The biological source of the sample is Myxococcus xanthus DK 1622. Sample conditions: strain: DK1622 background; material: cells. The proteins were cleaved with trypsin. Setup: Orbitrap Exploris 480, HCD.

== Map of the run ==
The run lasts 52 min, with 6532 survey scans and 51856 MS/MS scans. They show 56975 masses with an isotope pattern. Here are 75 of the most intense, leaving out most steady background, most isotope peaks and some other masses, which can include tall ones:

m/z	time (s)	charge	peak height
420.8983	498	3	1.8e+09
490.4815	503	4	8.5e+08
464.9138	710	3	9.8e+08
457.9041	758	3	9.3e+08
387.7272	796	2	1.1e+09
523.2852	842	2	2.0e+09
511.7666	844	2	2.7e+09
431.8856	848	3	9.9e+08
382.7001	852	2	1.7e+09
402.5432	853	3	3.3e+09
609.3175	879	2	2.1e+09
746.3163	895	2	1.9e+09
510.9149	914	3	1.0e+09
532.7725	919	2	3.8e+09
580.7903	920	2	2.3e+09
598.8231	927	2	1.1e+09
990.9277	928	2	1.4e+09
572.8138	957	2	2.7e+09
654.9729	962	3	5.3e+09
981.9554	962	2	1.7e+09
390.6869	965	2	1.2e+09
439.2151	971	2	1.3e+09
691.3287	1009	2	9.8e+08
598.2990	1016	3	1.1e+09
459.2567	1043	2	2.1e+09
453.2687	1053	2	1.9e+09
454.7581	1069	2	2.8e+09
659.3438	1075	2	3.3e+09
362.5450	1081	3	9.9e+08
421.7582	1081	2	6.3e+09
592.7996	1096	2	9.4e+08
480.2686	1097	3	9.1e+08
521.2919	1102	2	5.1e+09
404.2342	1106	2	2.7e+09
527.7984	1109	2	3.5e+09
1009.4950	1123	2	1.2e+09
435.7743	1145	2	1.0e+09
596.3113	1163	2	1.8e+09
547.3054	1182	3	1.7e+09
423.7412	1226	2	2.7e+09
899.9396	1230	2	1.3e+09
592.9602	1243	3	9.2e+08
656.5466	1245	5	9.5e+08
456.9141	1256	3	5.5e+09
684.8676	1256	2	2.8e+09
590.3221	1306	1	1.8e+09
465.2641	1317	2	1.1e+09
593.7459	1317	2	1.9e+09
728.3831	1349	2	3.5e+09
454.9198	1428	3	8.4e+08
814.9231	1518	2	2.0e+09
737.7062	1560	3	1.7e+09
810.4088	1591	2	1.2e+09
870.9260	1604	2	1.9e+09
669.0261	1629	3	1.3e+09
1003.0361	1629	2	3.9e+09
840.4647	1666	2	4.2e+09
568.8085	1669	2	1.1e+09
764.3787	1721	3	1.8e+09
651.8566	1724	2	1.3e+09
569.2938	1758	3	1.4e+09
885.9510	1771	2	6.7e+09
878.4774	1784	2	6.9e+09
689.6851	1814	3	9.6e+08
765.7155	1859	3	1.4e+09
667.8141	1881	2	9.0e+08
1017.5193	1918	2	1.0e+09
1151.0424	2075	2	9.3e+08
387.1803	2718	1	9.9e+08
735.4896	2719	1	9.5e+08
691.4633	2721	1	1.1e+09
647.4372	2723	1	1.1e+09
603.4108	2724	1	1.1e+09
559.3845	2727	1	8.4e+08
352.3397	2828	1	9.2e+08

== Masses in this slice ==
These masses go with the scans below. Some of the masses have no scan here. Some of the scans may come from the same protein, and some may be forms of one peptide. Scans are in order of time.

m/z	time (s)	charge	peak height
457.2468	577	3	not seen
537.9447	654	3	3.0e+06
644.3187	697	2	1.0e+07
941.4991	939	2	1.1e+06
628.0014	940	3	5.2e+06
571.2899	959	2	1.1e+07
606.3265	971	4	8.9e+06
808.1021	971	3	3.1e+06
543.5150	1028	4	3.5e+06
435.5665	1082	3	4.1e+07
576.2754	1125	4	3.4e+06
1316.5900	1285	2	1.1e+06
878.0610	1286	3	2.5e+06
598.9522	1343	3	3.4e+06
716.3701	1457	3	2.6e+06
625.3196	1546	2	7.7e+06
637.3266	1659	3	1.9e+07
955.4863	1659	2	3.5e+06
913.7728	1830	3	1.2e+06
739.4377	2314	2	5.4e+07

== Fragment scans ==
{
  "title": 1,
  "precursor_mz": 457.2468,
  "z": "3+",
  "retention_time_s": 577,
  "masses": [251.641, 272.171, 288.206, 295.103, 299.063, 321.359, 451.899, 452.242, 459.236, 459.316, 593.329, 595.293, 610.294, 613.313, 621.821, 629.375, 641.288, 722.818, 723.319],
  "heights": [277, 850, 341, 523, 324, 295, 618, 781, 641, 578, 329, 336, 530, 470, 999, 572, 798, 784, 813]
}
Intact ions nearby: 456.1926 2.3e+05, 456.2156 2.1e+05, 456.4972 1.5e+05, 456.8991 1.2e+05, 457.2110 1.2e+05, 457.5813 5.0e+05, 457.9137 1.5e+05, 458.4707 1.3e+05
Identified fragments: no assignments
Proposed sequence: not identified

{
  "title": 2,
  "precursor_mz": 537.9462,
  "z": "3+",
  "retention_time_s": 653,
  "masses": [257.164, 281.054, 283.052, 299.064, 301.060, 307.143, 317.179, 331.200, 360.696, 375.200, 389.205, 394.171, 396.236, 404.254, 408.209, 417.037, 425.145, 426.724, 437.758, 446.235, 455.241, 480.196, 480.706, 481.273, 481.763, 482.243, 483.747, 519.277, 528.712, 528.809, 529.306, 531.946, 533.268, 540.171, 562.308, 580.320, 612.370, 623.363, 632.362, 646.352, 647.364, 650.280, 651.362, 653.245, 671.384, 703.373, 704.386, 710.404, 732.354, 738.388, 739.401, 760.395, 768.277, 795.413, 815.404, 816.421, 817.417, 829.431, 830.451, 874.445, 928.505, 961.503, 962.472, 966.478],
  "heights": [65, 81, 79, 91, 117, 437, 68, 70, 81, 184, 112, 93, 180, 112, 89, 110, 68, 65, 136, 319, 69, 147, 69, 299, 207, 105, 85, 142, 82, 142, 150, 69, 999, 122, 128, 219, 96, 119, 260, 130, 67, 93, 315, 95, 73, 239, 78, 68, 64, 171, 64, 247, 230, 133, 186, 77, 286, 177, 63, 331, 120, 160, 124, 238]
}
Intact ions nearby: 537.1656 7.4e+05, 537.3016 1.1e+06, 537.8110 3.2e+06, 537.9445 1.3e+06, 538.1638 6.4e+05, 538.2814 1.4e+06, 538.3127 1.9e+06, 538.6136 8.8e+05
Identified fragments:
m/z 375.20: y3 +AER
m/z 446.24: y4 +A
m/z 533.27: y5 +S
m/z 646.35: y6 +L
m/z 703.37: y7 +G
m/z 760.40: y8 +G
m/z 817.42: y9 +G
m/z 874.45: y10 +G
m/z 396.24: b4
m/z 580.32: b6 +PS
m/z 651.36: b7 +A
m/z 738.39: b8 +S
m/z 795.41: b9 +G
m/z 426.72: b10^2 +G
m/z 966.48: b12 +GG
m/z 483.75: b12^2
m/z 562.31: b6-H2O
m/z 317.18: b7-H2O^2
m/z 360.70: b8-H2O^2
m/z 389.21: b9-H2O^2
m/z 623.36: a7
m/z 531.95: precursor-H2O^3
Proposed sequence: ARPAPSASGGGGLSAAER (0.99)
From: FHA domain protein (MXAN_1361, Q1DCK5)
Likely co-fragmented peptide: LSNKIDSAVK (2+, m/z 537.81): y4 404.25, y5 519.28, y6 632.36, b9 928.51

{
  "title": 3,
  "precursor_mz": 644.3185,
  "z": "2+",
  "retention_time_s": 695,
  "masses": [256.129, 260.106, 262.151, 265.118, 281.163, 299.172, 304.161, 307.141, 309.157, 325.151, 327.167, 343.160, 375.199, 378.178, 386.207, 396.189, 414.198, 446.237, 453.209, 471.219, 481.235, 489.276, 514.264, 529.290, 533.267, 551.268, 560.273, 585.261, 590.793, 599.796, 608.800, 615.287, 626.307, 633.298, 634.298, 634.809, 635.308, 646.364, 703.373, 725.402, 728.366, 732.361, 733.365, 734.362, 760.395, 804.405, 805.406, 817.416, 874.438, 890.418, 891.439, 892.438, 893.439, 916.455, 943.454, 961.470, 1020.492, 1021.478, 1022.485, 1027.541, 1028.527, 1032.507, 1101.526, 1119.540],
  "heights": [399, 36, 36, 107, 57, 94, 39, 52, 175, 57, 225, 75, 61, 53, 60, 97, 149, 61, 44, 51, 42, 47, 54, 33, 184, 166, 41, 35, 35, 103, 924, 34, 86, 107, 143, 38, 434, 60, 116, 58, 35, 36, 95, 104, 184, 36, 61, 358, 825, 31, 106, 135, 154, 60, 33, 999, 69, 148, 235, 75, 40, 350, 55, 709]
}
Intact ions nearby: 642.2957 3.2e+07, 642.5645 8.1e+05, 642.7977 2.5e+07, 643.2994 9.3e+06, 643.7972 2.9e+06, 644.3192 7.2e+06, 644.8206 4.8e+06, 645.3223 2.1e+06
Compared with scan 2, this peptide measures about 324.19 Da lighter. The peaks in common include that scan's y3, y4, y5, y7, y8, y9 and y10. Moved by the same mass: that scan's b6 to 256.13 (b3 here), b7 to 327.17 (b4 here), b8 to 414.20 (b5 here), b9 to 471.22 (b6 here).
Identified fragments:
m/z 304.16: y2 +ER
m/z 375.20: y3 +A
m/z 446.24: y4 +A
m/z 533.27: y5 +S
m/z 703.37: y7 +GL
m/z 760.40: y8 +G
m/z 817.42: y9 +G
m/z 874.44: y10 +G
m/z 961.47: y11 +S
m/z 481.24: y11^2
m/z 1032.51: y12 +A
m/z 1119.54: y13 +S
m/z 560.27: y13^2
m/z 608.80: y14^2 +P
m/z 256.13: b3 +APS
m/z 327.17: b4 +A
m/z 414.20: b5 +S
m/z 471.22: b6 +G
m/z 585.26: b8 +GG
m/z 943.45: y11-H2O
m/z 1101.53: y13-H2O
m/z 551.27: y13-H2O^2
m/z 599.80: y14-H2O^2
m/z 309.16: b4-H2O
m/z 396.19: b5-H2O
m/z 453.21: b6-H2O
m/z 299.17: a4
m/z 635.31: precursor-H2O^2
m/z 343.16: internal PSAS
Proposed sequence: APSASGGGGLSAAER (0.99)
From: FHA domain protein (MXAN_1361, Q1DCK5)

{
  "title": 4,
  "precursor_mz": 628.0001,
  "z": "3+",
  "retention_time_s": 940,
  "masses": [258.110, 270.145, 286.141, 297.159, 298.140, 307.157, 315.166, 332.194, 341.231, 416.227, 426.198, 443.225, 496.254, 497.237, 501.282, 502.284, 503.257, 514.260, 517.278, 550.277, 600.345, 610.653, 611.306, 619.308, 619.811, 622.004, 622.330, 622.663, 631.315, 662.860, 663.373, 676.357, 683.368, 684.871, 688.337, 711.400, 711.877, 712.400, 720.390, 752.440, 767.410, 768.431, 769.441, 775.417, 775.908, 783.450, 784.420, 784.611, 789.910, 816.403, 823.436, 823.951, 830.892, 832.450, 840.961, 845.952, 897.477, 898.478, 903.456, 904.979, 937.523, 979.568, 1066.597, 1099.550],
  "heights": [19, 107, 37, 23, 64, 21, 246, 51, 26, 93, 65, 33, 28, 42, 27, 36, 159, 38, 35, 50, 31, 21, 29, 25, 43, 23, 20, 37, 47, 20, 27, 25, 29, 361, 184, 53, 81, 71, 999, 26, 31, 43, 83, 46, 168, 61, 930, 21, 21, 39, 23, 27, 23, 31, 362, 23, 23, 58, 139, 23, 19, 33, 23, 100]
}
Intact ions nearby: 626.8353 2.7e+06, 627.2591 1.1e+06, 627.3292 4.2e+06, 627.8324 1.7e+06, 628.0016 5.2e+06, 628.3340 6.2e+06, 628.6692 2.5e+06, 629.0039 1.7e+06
Identified fragments:
m/z 416.23: y4
m/z 503.26: y5 +S
m/z 631.32: y6 +Q
m/z 688.34: y7 +G
m/z 816.40: y8 +Q
m/z 1099.55: y11 +PVS
m/z 550.28: y11^2
m/z 684.87: y13^2 +LR
m/z 720.39: y14^2 +A
m/z 784.42: y15^2 +Q
m/z 840.96: y16^2 +L
m/z 315.17: b3 +SNL
m/z 443.23: b4 +Q
m/z 514.26: b5 +A
m/z 783.45: b7 +LR
m/z 979.57: b9 +PV
m/z 1066.60: b10 +S
m/z 307.16: y6-H2O^2
m/z 619.81: y12-NH3^2
m/z 676.36: y13-NH3^2
m/z 711.88: y14-NH3^2
m/z 775.42: y15-H2O^2
m/z 775.91: y15-NH3^2
m/z 832.45: y16-NH3^2
m/z 297.16: b3-H2O
m/z 298.14: b3-NH3
m/z 426.20: b4-NH3
m/z 496.25: b5-H2O
m/z 497.24: b5-NH3
m/z 622.00: precursor-H2O^3
m/z 622.33: precursor-NH3^3
m/z 341.23: internal ALR
m/z 622.66: precursor-NH3^3 iso1
Proposed sequence: SNLQALRPVSQGQSGSRP (0.99)
From: FHA domain protein (MXAN_1361, Q1DCK5)

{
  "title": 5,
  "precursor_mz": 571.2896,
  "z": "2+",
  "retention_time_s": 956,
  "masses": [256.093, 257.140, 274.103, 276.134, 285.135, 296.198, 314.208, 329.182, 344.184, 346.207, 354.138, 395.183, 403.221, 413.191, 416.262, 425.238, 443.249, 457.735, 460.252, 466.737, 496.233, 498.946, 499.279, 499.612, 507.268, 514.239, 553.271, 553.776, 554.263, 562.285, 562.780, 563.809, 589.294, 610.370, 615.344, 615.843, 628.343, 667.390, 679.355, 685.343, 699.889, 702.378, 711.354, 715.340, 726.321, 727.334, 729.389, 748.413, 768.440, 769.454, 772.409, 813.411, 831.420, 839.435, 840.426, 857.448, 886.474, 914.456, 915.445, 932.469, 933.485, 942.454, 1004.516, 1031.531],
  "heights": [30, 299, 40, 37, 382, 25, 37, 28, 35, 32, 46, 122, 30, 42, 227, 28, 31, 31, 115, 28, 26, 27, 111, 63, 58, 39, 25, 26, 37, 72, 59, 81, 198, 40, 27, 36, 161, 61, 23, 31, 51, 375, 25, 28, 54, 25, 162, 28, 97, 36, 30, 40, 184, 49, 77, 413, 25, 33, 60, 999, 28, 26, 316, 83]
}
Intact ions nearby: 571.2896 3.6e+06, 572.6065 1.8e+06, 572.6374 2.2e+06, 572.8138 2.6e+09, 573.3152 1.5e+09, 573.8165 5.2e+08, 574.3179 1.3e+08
Identified fragments:
m/z 416.26: y4
m/z 628.34: y6 +PD
m/z 729.39: y7 +T
m/z 857.45: y8 +Q
m/z 1004.52: y9 +F
m/z 285.14: b2 +HF
m/z 413.19: b3 +Q
m/z 514.24: b4 +T
m/z 726.32: b6 +PD
m/z 839.44: y8-H2O
m/z 840.43: y8-NH3
m/z 395.18: b3-H2O
m/z 496.23: b4-H2O
m/z 257.14: a2
m/z 562.29: precursor-H2O^2
m/z 562.78: precursor-NH3^2
m/z 276.13: internal FQ
Proposed sequence: HFQTPDIGAR (0.99)
From: FHA domain protein (MXAN_1361, Q1DCK5)

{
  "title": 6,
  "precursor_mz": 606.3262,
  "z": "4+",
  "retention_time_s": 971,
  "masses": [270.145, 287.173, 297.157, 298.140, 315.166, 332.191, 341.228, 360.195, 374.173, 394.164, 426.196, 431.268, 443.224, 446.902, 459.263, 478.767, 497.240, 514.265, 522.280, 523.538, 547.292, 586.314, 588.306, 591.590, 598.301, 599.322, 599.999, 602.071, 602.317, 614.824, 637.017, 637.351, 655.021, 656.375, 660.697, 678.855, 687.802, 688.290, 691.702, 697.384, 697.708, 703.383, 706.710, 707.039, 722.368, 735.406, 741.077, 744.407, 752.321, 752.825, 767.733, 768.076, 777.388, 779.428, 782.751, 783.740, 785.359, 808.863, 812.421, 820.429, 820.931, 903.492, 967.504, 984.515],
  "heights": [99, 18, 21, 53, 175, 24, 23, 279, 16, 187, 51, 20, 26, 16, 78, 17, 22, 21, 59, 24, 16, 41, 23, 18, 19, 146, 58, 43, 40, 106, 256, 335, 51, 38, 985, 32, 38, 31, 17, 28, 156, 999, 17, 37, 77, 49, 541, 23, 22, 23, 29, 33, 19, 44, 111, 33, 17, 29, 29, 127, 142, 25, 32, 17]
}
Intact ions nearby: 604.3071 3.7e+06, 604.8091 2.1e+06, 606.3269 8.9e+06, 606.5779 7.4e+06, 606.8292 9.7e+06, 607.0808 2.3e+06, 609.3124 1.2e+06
Relative to scan 4, this peptide measures about 540.30 Da heavier. Shared peaks include that scan's b3, b4 and b5. Moved by the same mass, divided by the ion's charge: that scan's y11^2 to 820.43 (y16^2 here).
Identified fragments:
m/z 656.38: y6
m/z 478.77: y9^2 +GSR
m/z 522.28: y10^2 +S
m/z 586.31: y11^2 +Q
m/z 614.82: y12^2 +G
m/z 678.86: y13^2 +Q
m/z 722.37: y14^2 +S
m/z 820.43: y16^2 +PV
m/z 547.29: y16^3
m/z 599.32: y17^3 +R
m/z 637.02: y18^3 +L
m/z 660.70: y19^3 +A
m/z 703.38: y20^3 +Q
m/z 741.08: y21^3 +L
m/z 315.17: b3 +SNL
m/z 443.22: b4 +Q
m/z 514.27: b5 +A
m/z 297.16: b3-H2O
m/z 298.14: b3-NH3
m/z 426.20: b4-NH3
m/z 497.24: b5-NH3
m/z 287.17: a3
m/z 602.07: precursor-NH3^4
m/z 341.23: internal ALR
m/z 602.32: precursor-NH3^4 iso1
m/z 637.35: y18^3 iso1
m/z 820.93: y16^2 iso1
Proposed sequence: SNLQALRPVSQGQSGSRPAAIER (0.99)
From: FHA domain protein (MXAN_1361, Q1DCK5)

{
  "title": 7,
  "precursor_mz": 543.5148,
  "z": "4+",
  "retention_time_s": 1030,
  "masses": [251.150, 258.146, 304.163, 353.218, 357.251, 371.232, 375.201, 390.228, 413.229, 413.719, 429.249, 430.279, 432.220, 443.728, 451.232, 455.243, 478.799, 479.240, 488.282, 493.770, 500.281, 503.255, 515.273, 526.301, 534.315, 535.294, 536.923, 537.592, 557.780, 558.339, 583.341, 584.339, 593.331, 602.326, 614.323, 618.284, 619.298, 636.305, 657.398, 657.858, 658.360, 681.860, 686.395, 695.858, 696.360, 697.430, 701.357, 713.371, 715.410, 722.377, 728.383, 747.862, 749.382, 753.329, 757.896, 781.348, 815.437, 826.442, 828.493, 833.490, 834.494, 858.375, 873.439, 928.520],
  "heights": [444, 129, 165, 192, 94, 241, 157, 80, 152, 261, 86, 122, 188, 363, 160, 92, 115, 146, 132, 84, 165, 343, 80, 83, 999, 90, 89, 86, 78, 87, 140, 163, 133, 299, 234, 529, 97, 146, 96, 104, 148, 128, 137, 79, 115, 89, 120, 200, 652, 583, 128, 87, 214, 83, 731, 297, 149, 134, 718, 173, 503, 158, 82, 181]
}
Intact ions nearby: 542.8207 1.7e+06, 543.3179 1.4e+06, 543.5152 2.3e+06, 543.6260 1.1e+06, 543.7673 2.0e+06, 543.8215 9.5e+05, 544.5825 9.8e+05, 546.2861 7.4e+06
Identified fragments:
m/z 304.16: y2 +ER
m/z 432.22: y3 +Q
m/z 503.26: y4 +A
m/z 618.28: y5 +D
m/z 781.35: y6 +Y
m/z 747.86: y12^2
m/z 451.23: b4
m/z 557.78: b10^2
m/z 614.32: b11^2 +L
m/z 695.86: b12^2 +Y
m/z 696.36: b12^2 iso1
Proposed sequence: LEAHPEPKPDLYYDAQER (0.99)
From: FHA domain protein (MXAN_1361, Q1DCK5)

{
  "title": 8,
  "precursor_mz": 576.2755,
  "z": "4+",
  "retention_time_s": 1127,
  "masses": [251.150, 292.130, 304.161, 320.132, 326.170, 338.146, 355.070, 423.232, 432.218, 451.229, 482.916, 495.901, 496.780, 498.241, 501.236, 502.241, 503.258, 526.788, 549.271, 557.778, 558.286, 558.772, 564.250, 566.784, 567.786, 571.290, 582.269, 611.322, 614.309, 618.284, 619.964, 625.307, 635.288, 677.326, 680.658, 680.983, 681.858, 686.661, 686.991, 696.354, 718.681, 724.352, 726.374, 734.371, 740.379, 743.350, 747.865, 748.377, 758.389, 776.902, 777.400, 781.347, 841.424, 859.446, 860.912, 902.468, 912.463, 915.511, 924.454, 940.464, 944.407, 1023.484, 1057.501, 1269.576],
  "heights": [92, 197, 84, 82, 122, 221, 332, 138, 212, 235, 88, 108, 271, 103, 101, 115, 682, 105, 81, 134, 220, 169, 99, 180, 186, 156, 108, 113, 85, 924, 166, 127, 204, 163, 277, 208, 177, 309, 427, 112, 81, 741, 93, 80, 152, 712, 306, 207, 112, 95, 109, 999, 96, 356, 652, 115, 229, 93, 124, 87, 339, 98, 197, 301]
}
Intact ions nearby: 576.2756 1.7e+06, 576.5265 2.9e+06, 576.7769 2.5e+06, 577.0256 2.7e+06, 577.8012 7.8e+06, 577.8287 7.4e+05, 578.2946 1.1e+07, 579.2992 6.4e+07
Against scan 7, this peptide measures about 131.04 Da heavier. Recurring here: that scan's y2, y3, y4, y5, y6 and y12^2. Shifted by that mass: that scan's b4 to 582.27 (b5 here).
Identified fragments:
m/z 304.16: y2 +ER
m/z 432.22: y3 +Q
m/z 503.26: y4 +A
m/z 618.28: y5 +D
m/z 781.35: y6 +Y
m/z 944.41: y7 +Y
m/z 1057.50: y8 +L
m/z 1269.58: y10 +PD
m/z 635.29: y10^2
m/z 747.87: y12^2 +PK
m/z 860.91: y14^2 +PE
m/z 619.96: y15^3 +H
m/z 686.66: y17^3 +EA
m/z 724.35: y18^3 +L
m/z 582.27: b5
m/z 320.13: internal EAH-H2O
m/z 326.17: internal PDL
m/z 338.15: internal EAH
m/z 451.23: internal LEAH
m/z 686.99: y17^3 iso1
Proposed sequence: MLEAHPEPKPDLYYDAQER (0.99)
From: FHA domain protein (MXAN_1361, Q1DCK5)

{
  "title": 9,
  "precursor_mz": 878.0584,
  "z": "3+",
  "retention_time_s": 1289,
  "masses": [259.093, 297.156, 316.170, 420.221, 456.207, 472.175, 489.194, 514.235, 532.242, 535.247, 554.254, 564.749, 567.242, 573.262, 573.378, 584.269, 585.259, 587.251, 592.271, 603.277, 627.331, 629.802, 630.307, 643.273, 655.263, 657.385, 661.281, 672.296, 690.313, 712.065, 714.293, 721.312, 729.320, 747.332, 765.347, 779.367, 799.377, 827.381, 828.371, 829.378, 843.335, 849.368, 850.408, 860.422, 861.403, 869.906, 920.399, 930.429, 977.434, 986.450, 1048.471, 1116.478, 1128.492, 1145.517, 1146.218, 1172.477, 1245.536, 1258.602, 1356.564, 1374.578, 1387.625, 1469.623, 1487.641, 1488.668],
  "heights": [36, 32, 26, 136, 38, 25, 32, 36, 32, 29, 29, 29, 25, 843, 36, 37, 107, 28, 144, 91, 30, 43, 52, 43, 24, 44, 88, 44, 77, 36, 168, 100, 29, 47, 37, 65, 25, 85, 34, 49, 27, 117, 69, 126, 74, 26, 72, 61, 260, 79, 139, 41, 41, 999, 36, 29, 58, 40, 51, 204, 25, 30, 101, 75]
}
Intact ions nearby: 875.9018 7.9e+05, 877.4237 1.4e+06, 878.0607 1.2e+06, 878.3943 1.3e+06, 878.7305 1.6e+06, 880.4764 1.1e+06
Identified fragments:
m/z 420.22: y4
m/z 535.25: y5 +D
m/z 592.27: y6 +G
m/z 721.31: y7 +E
m/z 849.37: y8 +Q
m/z 920.40: y9 +A
m/z 977.43: y10 +G
m/z 1048.47: y11 +A
m/z 1145.52: y12 +P
m/z 573.26: y12^2
m/z 1258.60: y13 +L
m/z 629.80: y13^2
m/z 1387.63: y14 +E
m/z 986.45: y20^2
m/z 316.17: b3 +AML
m/z 532.24: b5 +TD
m/z 661.28: b6 +E
m/z 829.38: b8 +PA
m/z 930.43: b9 +T
m/z 1116.48: b11 +GE
m/z 1245.54: b12 +E
m/z 1374.58: b13 +E
m/z 1487.64: b14 +L
m/z 1128.49: y12-NH3
m/z 564.75: y12-NH3^2
m/z 514.24: b5-H2O
m/z 643.27: b6-H2O
m/z 1356.56: b13-H2O
m/z 1469.62: b14-H2O
m/z 259.09: internal EE
m/z 297.16: internal PAGA
m/z 456.21: internal PATGE
m/z 554.25: internal PAGAQE
m/z 630.31: y13^2 iso1
Proposed sequence: AMLTDEPATGEEELPAGAQEGDGSTR (0.99)
From: FHA domain protein (MXAN_1361, Q1DCK5)

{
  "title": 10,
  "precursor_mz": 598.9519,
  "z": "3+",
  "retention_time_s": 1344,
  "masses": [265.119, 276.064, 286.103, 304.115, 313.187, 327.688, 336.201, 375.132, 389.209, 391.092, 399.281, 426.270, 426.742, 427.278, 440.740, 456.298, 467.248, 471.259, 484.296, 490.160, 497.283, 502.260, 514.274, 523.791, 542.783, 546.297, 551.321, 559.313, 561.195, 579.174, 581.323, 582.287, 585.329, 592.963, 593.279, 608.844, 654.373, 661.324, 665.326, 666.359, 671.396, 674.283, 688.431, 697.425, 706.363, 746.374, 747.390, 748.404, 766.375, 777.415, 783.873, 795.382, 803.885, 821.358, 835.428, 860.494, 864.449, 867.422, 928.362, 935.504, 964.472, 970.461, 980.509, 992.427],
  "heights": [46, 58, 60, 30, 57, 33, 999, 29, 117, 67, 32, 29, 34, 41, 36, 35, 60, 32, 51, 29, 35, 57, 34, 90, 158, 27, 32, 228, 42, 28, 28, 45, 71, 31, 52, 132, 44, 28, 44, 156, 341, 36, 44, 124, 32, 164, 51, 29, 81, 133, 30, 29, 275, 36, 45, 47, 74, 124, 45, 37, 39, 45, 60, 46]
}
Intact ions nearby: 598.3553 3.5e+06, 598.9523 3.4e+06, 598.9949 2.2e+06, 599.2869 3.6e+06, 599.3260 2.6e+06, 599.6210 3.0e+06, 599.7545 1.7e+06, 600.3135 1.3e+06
Identified fragments:
m/z 671.40: y6
m/z 336.20: y6^2
m/z 467.25: y8^2 +FD
m/z 523.79: y9^2 +L
m/z 559.31: y10^2 +A
m/z 608.84: y11^2 +V
m/z 666.36: y12^2 +D
m/z 746.37: y13^2 +C[Carbamidomethyl]
m/z 803.89: y14^2 +D
m/z 304.12: b3 +STD
m/z 579.17: b5 +C[Carbamidomethyl]D
m/z 654.37: y6-NH3
m/z 327.69: y6-NH3^2
m/z 795.38: y14-NH3^2
m/z 286.10: b3-H2O
m/z 593.28: precursor-NH3^3
m/z 276.06: internal DC[Carbamidomethyl]
m/z 375.13: internal C[Carbamidomethyl]DV
m/z 391.09: internal DC[Carbamidomethyl]D
m/z 490.16: internal DC[Carbamidomethyl]DV
m/z 497.28: internal PGVSR
Proposed sequence: STDC[Carbamidomethyl]DVALFDPGVSRR (0.99)
From: FHA domain protein (MXAN_1361, Q1DCK5)

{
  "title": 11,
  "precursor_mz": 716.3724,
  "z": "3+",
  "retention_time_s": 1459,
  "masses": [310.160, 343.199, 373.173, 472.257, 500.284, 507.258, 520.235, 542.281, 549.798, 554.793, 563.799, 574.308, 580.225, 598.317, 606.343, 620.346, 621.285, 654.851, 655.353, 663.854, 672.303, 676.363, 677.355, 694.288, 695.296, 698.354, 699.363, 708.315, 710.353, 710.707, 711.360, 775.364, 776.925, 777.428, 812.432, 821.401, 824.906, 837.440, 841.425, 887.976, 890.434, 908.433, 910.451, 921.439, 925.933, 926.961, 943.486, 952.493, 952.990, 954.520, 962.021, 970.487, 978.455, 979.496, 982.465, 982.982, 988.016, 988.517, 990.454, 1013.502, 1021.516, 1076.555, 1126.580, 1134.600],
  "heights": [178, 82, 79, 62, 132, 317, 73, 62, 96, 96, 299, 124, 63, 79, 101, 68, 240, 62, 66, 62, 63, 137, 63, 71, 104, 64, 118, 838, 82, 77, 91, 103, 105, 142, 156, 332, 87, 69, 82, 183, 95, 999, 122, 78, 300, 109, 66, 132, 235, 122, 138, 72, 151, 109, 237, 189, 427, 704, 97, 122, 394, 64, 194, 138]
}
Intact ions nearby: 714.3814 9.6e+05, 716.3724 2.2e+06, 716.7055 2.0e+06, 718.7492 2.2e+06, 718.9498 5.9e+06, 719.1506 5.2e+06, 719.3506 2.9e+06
Identified fragments: no assignments
Proposed sequence: unidentified

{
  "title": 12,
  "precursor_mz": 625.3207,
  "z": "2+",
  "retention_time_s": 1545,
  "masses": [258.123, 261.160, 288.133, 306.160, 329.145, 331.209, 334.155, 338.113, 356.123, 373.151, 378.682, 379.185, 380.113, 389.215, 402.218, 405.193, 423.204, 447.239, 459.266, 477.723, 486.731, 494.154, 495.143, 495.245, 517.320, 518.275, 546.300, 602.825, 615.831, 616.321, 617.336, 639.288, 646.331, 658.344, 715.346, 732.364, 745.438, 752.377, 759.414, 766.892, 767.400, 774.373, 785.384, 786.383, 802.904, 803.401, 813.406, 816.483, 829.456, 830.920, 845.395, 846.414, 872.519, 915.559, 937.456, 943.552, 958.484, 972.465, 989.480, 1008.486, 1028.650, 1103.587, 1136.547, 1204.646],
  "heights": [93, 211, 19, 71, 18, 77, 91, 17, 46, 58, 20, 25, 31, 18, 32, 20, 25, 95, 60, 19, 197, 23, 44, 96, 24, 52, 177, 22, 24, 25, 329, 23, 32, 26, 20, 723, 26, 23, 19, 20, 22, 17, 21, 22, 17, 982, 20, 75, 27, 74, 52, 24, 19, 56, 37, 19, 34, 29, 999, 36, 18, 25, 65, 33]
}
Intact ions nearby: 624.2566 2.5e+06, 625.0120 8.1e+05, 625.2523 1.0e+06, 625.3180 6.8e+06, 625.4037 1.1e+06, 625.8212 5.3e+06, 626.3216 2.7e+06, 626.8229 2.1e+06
Identified fragments:
m/z 331.21: y3 +GVR
m/z 459.27: y4 +Q
m/z 546.30: y5 +S
m/z 617.34: y6 +A
m/z 732.36: y7 +D
m/z 803.40: y8 +A
m/z 989.48: y9 +W
m/z 495.25: y9^2
m/z 1136.55: y10 +F
m/z 261.16: b2 +LF
m/z 447.24: b3 +W
m/z 518.28: b4 +A
m/z 785.38: y8-H2O
m/z 486.73: y9-NH3^2
m/z 258.12: internal WA
m/z 306.16: internal FW-CO
m/z 334.16: internal FW
m/z 373.15: internal WAD
m/z 405.19: internal FWA
Proposed sequence: LFWADASQGVR (0.99)
From: FHA domain protein (MXAN_1361, Q1DCK5)
Likely co-fragmented peptide: LVGAAEQTC[Carbamidomethyl]ALLEKVDR (3+, m/z 625.00): y3 389.22, y7 872.52, y8 943.55, y9 1103.59

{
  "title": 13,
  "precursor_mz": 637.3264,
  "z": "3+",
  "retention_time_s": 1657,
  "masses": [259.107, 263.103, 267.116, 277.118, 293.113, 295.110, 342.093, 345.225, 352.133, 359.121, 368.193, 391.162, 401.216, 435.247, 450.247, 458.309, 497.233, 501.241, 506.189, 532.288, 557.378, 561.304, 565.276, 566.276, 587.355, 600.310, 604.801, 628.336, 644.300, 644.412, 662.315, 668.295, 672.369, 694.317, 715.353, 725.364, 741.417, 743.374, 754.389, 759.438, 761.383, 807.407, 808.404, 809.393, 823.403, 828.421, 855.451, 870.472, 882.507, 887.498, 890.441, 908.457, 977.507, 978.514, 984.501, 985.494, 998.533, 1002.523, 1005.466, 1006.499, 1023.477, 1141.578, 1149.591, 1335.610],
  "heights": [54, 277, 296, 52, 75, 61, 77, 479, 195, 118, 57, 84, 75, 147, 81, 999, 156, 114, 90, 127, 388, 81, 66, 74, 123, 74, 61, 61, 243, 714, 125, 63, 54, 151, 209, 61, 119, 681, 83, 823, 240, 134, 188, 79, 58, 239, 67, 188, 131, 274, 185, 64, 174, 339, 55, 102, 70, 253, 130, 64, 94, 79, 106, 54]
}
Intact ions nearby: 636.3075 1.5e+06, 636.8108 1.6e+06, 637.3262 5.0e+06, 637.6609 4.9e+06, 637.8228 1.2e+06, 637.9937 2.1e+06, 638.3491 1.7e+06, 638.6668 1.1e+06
Identified fragments:
m/z 345.23: y3 +IGR
m/z 458.31: y4 +L
m/z 557.38: y5 +V
m/z 644.41: y6 +S
m/z 759.44: y7 +D
m/z 887.50: y8 +Q
m/z 1002.52: y9 +D
m/z 1149.59: y10 +F
m/z 855.45: y15^2
m/z 662.32: b6
m/z 761.38: b7 +V
m/z 908.46: b8 +F
m/z 1023.48: b9 +D
m/z 870.47: y8-NH3
m/z 435.25: y8-H2O^2
m/z 985.49: y9-NH3
m/z 368.19: b4-H2O
m/z 497.23: b5-H2O
m/z 644.30: b6-H2O
m/z 743.37: b7-H2O
m/z 890.44: b8-H2O
m/z 1005.47: b9-H2O
m/z 668.30: b12-H2O^2
m/z 259.11: internal EF-H2O
m/z 263.10: internal FD
m/z 277.12: internal EF
m/z 359.12: internal DQD
m/z 391.16: internal FDQ
m/z 506.19: internal FDQD
Proposed sequence: EAGKEFVFDQDSVLIGR (0.99)
From: FHA domain protein (MXAN_1361, Q1DCK5)

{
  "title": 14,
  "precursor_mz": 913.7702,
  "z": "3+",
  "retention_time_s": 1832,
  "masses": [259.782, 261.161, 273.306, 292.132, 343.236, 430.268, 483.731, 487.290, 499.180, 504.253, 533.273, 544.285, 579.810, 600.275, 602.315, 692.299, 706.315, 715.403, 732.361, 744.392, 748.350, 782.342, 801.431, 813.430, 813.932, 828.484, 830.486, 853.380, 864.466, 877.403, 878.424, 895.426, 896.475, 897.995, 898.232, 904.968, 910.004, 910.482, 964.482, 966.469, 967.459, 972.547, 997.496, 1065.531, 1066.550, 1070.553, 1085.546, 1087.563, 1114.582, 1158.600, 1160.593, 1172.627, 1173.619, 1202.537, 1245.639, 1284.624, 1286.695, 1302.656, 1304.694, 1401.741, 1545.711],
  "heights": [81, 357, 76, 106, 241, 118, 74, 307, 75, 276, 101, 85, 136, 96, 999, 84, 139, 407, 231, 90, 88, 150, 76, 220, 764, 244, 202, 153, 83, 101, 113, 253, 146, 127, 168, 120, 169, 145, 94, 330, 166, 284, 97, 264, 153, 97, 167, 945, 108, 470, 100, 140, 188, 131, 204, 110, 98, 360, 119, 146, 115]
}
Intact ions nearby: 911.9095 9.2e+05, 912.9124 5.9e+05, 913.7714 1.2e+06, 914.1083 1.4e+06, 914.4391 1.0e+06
Identified fragments: no assignments
Proposed sequence: unassigned

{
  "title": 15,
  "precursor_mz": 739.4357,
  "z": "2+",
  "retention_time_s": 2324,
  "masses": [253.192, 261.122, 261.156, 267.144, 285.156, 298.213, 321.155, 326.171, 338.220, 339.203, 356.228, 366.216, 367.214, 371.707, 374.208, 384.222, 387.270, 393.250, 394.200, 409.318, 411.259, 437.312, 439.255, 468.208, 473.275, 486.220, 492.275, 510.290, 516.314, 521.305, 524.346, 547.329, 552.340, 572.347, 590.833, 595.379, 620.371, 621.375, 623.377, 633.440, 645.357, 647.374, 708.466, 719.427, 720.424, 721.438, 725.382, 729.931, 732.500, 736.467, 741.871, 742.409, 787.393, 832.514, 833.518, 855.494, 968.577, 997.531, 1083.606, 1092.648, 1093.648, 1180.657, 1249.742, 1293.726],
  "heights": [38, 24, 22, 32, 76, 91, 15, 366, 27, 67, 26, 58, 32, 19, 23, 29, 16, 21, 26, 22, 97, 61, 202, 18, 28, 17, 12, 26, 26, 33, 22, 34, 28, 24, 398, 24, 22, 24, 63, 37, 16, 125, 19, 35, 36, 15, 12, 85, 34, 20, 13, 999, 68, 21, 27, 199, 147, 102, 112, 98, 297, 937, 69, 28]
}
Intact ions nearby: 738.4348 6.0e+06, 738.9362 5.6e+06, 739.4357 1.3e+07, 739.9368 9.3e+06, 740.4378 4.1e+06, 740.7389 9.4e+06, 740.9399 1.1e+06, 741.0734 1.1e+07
Identified fragments:
m/z 387.27: y3 +LVR
m/z 516.31: y4 +E
m/z 645.36: y5 +E
m/z 742.41: y6 +P
m/z 371.71: y6^2
m/z 855.49: y7 +L
m/z 968.58: y8 +L
m/z 1083.61: y9 +D
m/z 1180.66: y10 +P
m/z 590.83: y10^2
m/z 647.37: y11^2 +L
m/z 298.21: b3 +ALL
m/z 510.29: b5 +PD
m/z 623.38: b6 +L
m/z 736.47: b7 +L
m/z 833.52: b8 +P
m/z 725.38: y6-NH3
m/z 595.38: a6
m/z 708.47: a7
m/z 326.17: internal LPD
m/z 439.26: internal LLPD
Proposed sequence: ALLPDLLPEELVR (0.99)
From: FHA domain protein (MXAN_1361, Q1DCK5)
Likely co-fragmented peptide: QVGVPYIVVFLNK (2+, m/z 738.43): y2 261.16, b3 285.16, b4 384.22, y4 521.31, y9 1092.65

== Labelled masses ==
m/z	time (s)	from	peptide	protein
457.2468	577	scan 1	unlabelled	-
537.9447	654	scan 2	ARPAPSASGGGGLSAAER	FHA domain protein (Q1DCK5)
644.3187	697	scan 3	APSASGGGGLSAAER	FHA domain protein (Q1DCK5)
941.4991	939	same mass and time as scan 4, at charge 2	SNLQALRPVSQGQSGSRP	FHA domain protein (Q1DCK5)
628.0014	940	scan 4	SNLQALRPVSQGQSGSRP	FHA domain protein (Q1DCK5)
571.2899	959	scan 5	HFQTPDIGAR	FHA domain protein (Q1DCK5)
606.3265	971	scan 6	SNLQALRPVSQGQSGSRPAAIER	FHA domain protein (Q1DCK5)
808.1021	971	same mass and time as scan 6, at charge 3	SNLQALRPVSQGQSGSRPAAIER	FHA domain protein (Q1DCK5)
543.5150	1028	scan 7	LEAHPEPKPDLYYDAQER	FHA domain protein (Q1DCK5)
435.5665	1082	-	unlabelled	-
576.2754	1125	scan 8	MLEAHPEPKPDLYYDAQER	FHA domain protein (Q1DCK5)
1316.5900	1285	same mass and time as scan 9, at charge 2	AMLTDEPATGEEELPAGAQEGDGSTR	FHA domain protein (Q1DCK5)
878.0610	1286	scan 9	AMLTDEPATGEEELPAGAQEGDGSTR	FHA domain protein (Q1DCK5)
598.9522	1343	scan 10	STDC[Carbamidomethyl]DVALFDPGVSRR	FHA domain protein (Q1DCK5)
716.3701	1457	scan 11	unlabelled	-
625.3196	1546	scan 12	LFWADASQGVR	FHA domain protein (Q1DCK5)
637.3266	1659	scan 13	EAGKEFVFDQDSVLIGR	FHA domain protein (Q1DCK5)
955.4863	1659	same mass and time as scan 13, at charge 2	EAGKEFVFDQDSVLIGR	FHA domain protein (Q1DCK5)
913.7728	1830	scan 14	unlabelled	-
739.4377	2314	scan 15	ALLPDLLPEELVR	FHA domain protein (Q1DCK5)

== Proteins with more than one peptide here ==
- Scans 2, 3, 4, 5, 6, 7, 8, 9, 10, 12, 13 and 15: 12 peptides of FHA domain protein (MXAN_1361, Q1DCK5). These scans cover residues 12-44, 94-119, 156-178, 198-215, 231-241, 395-407, 419-428 and 443-461 of its 523 residues.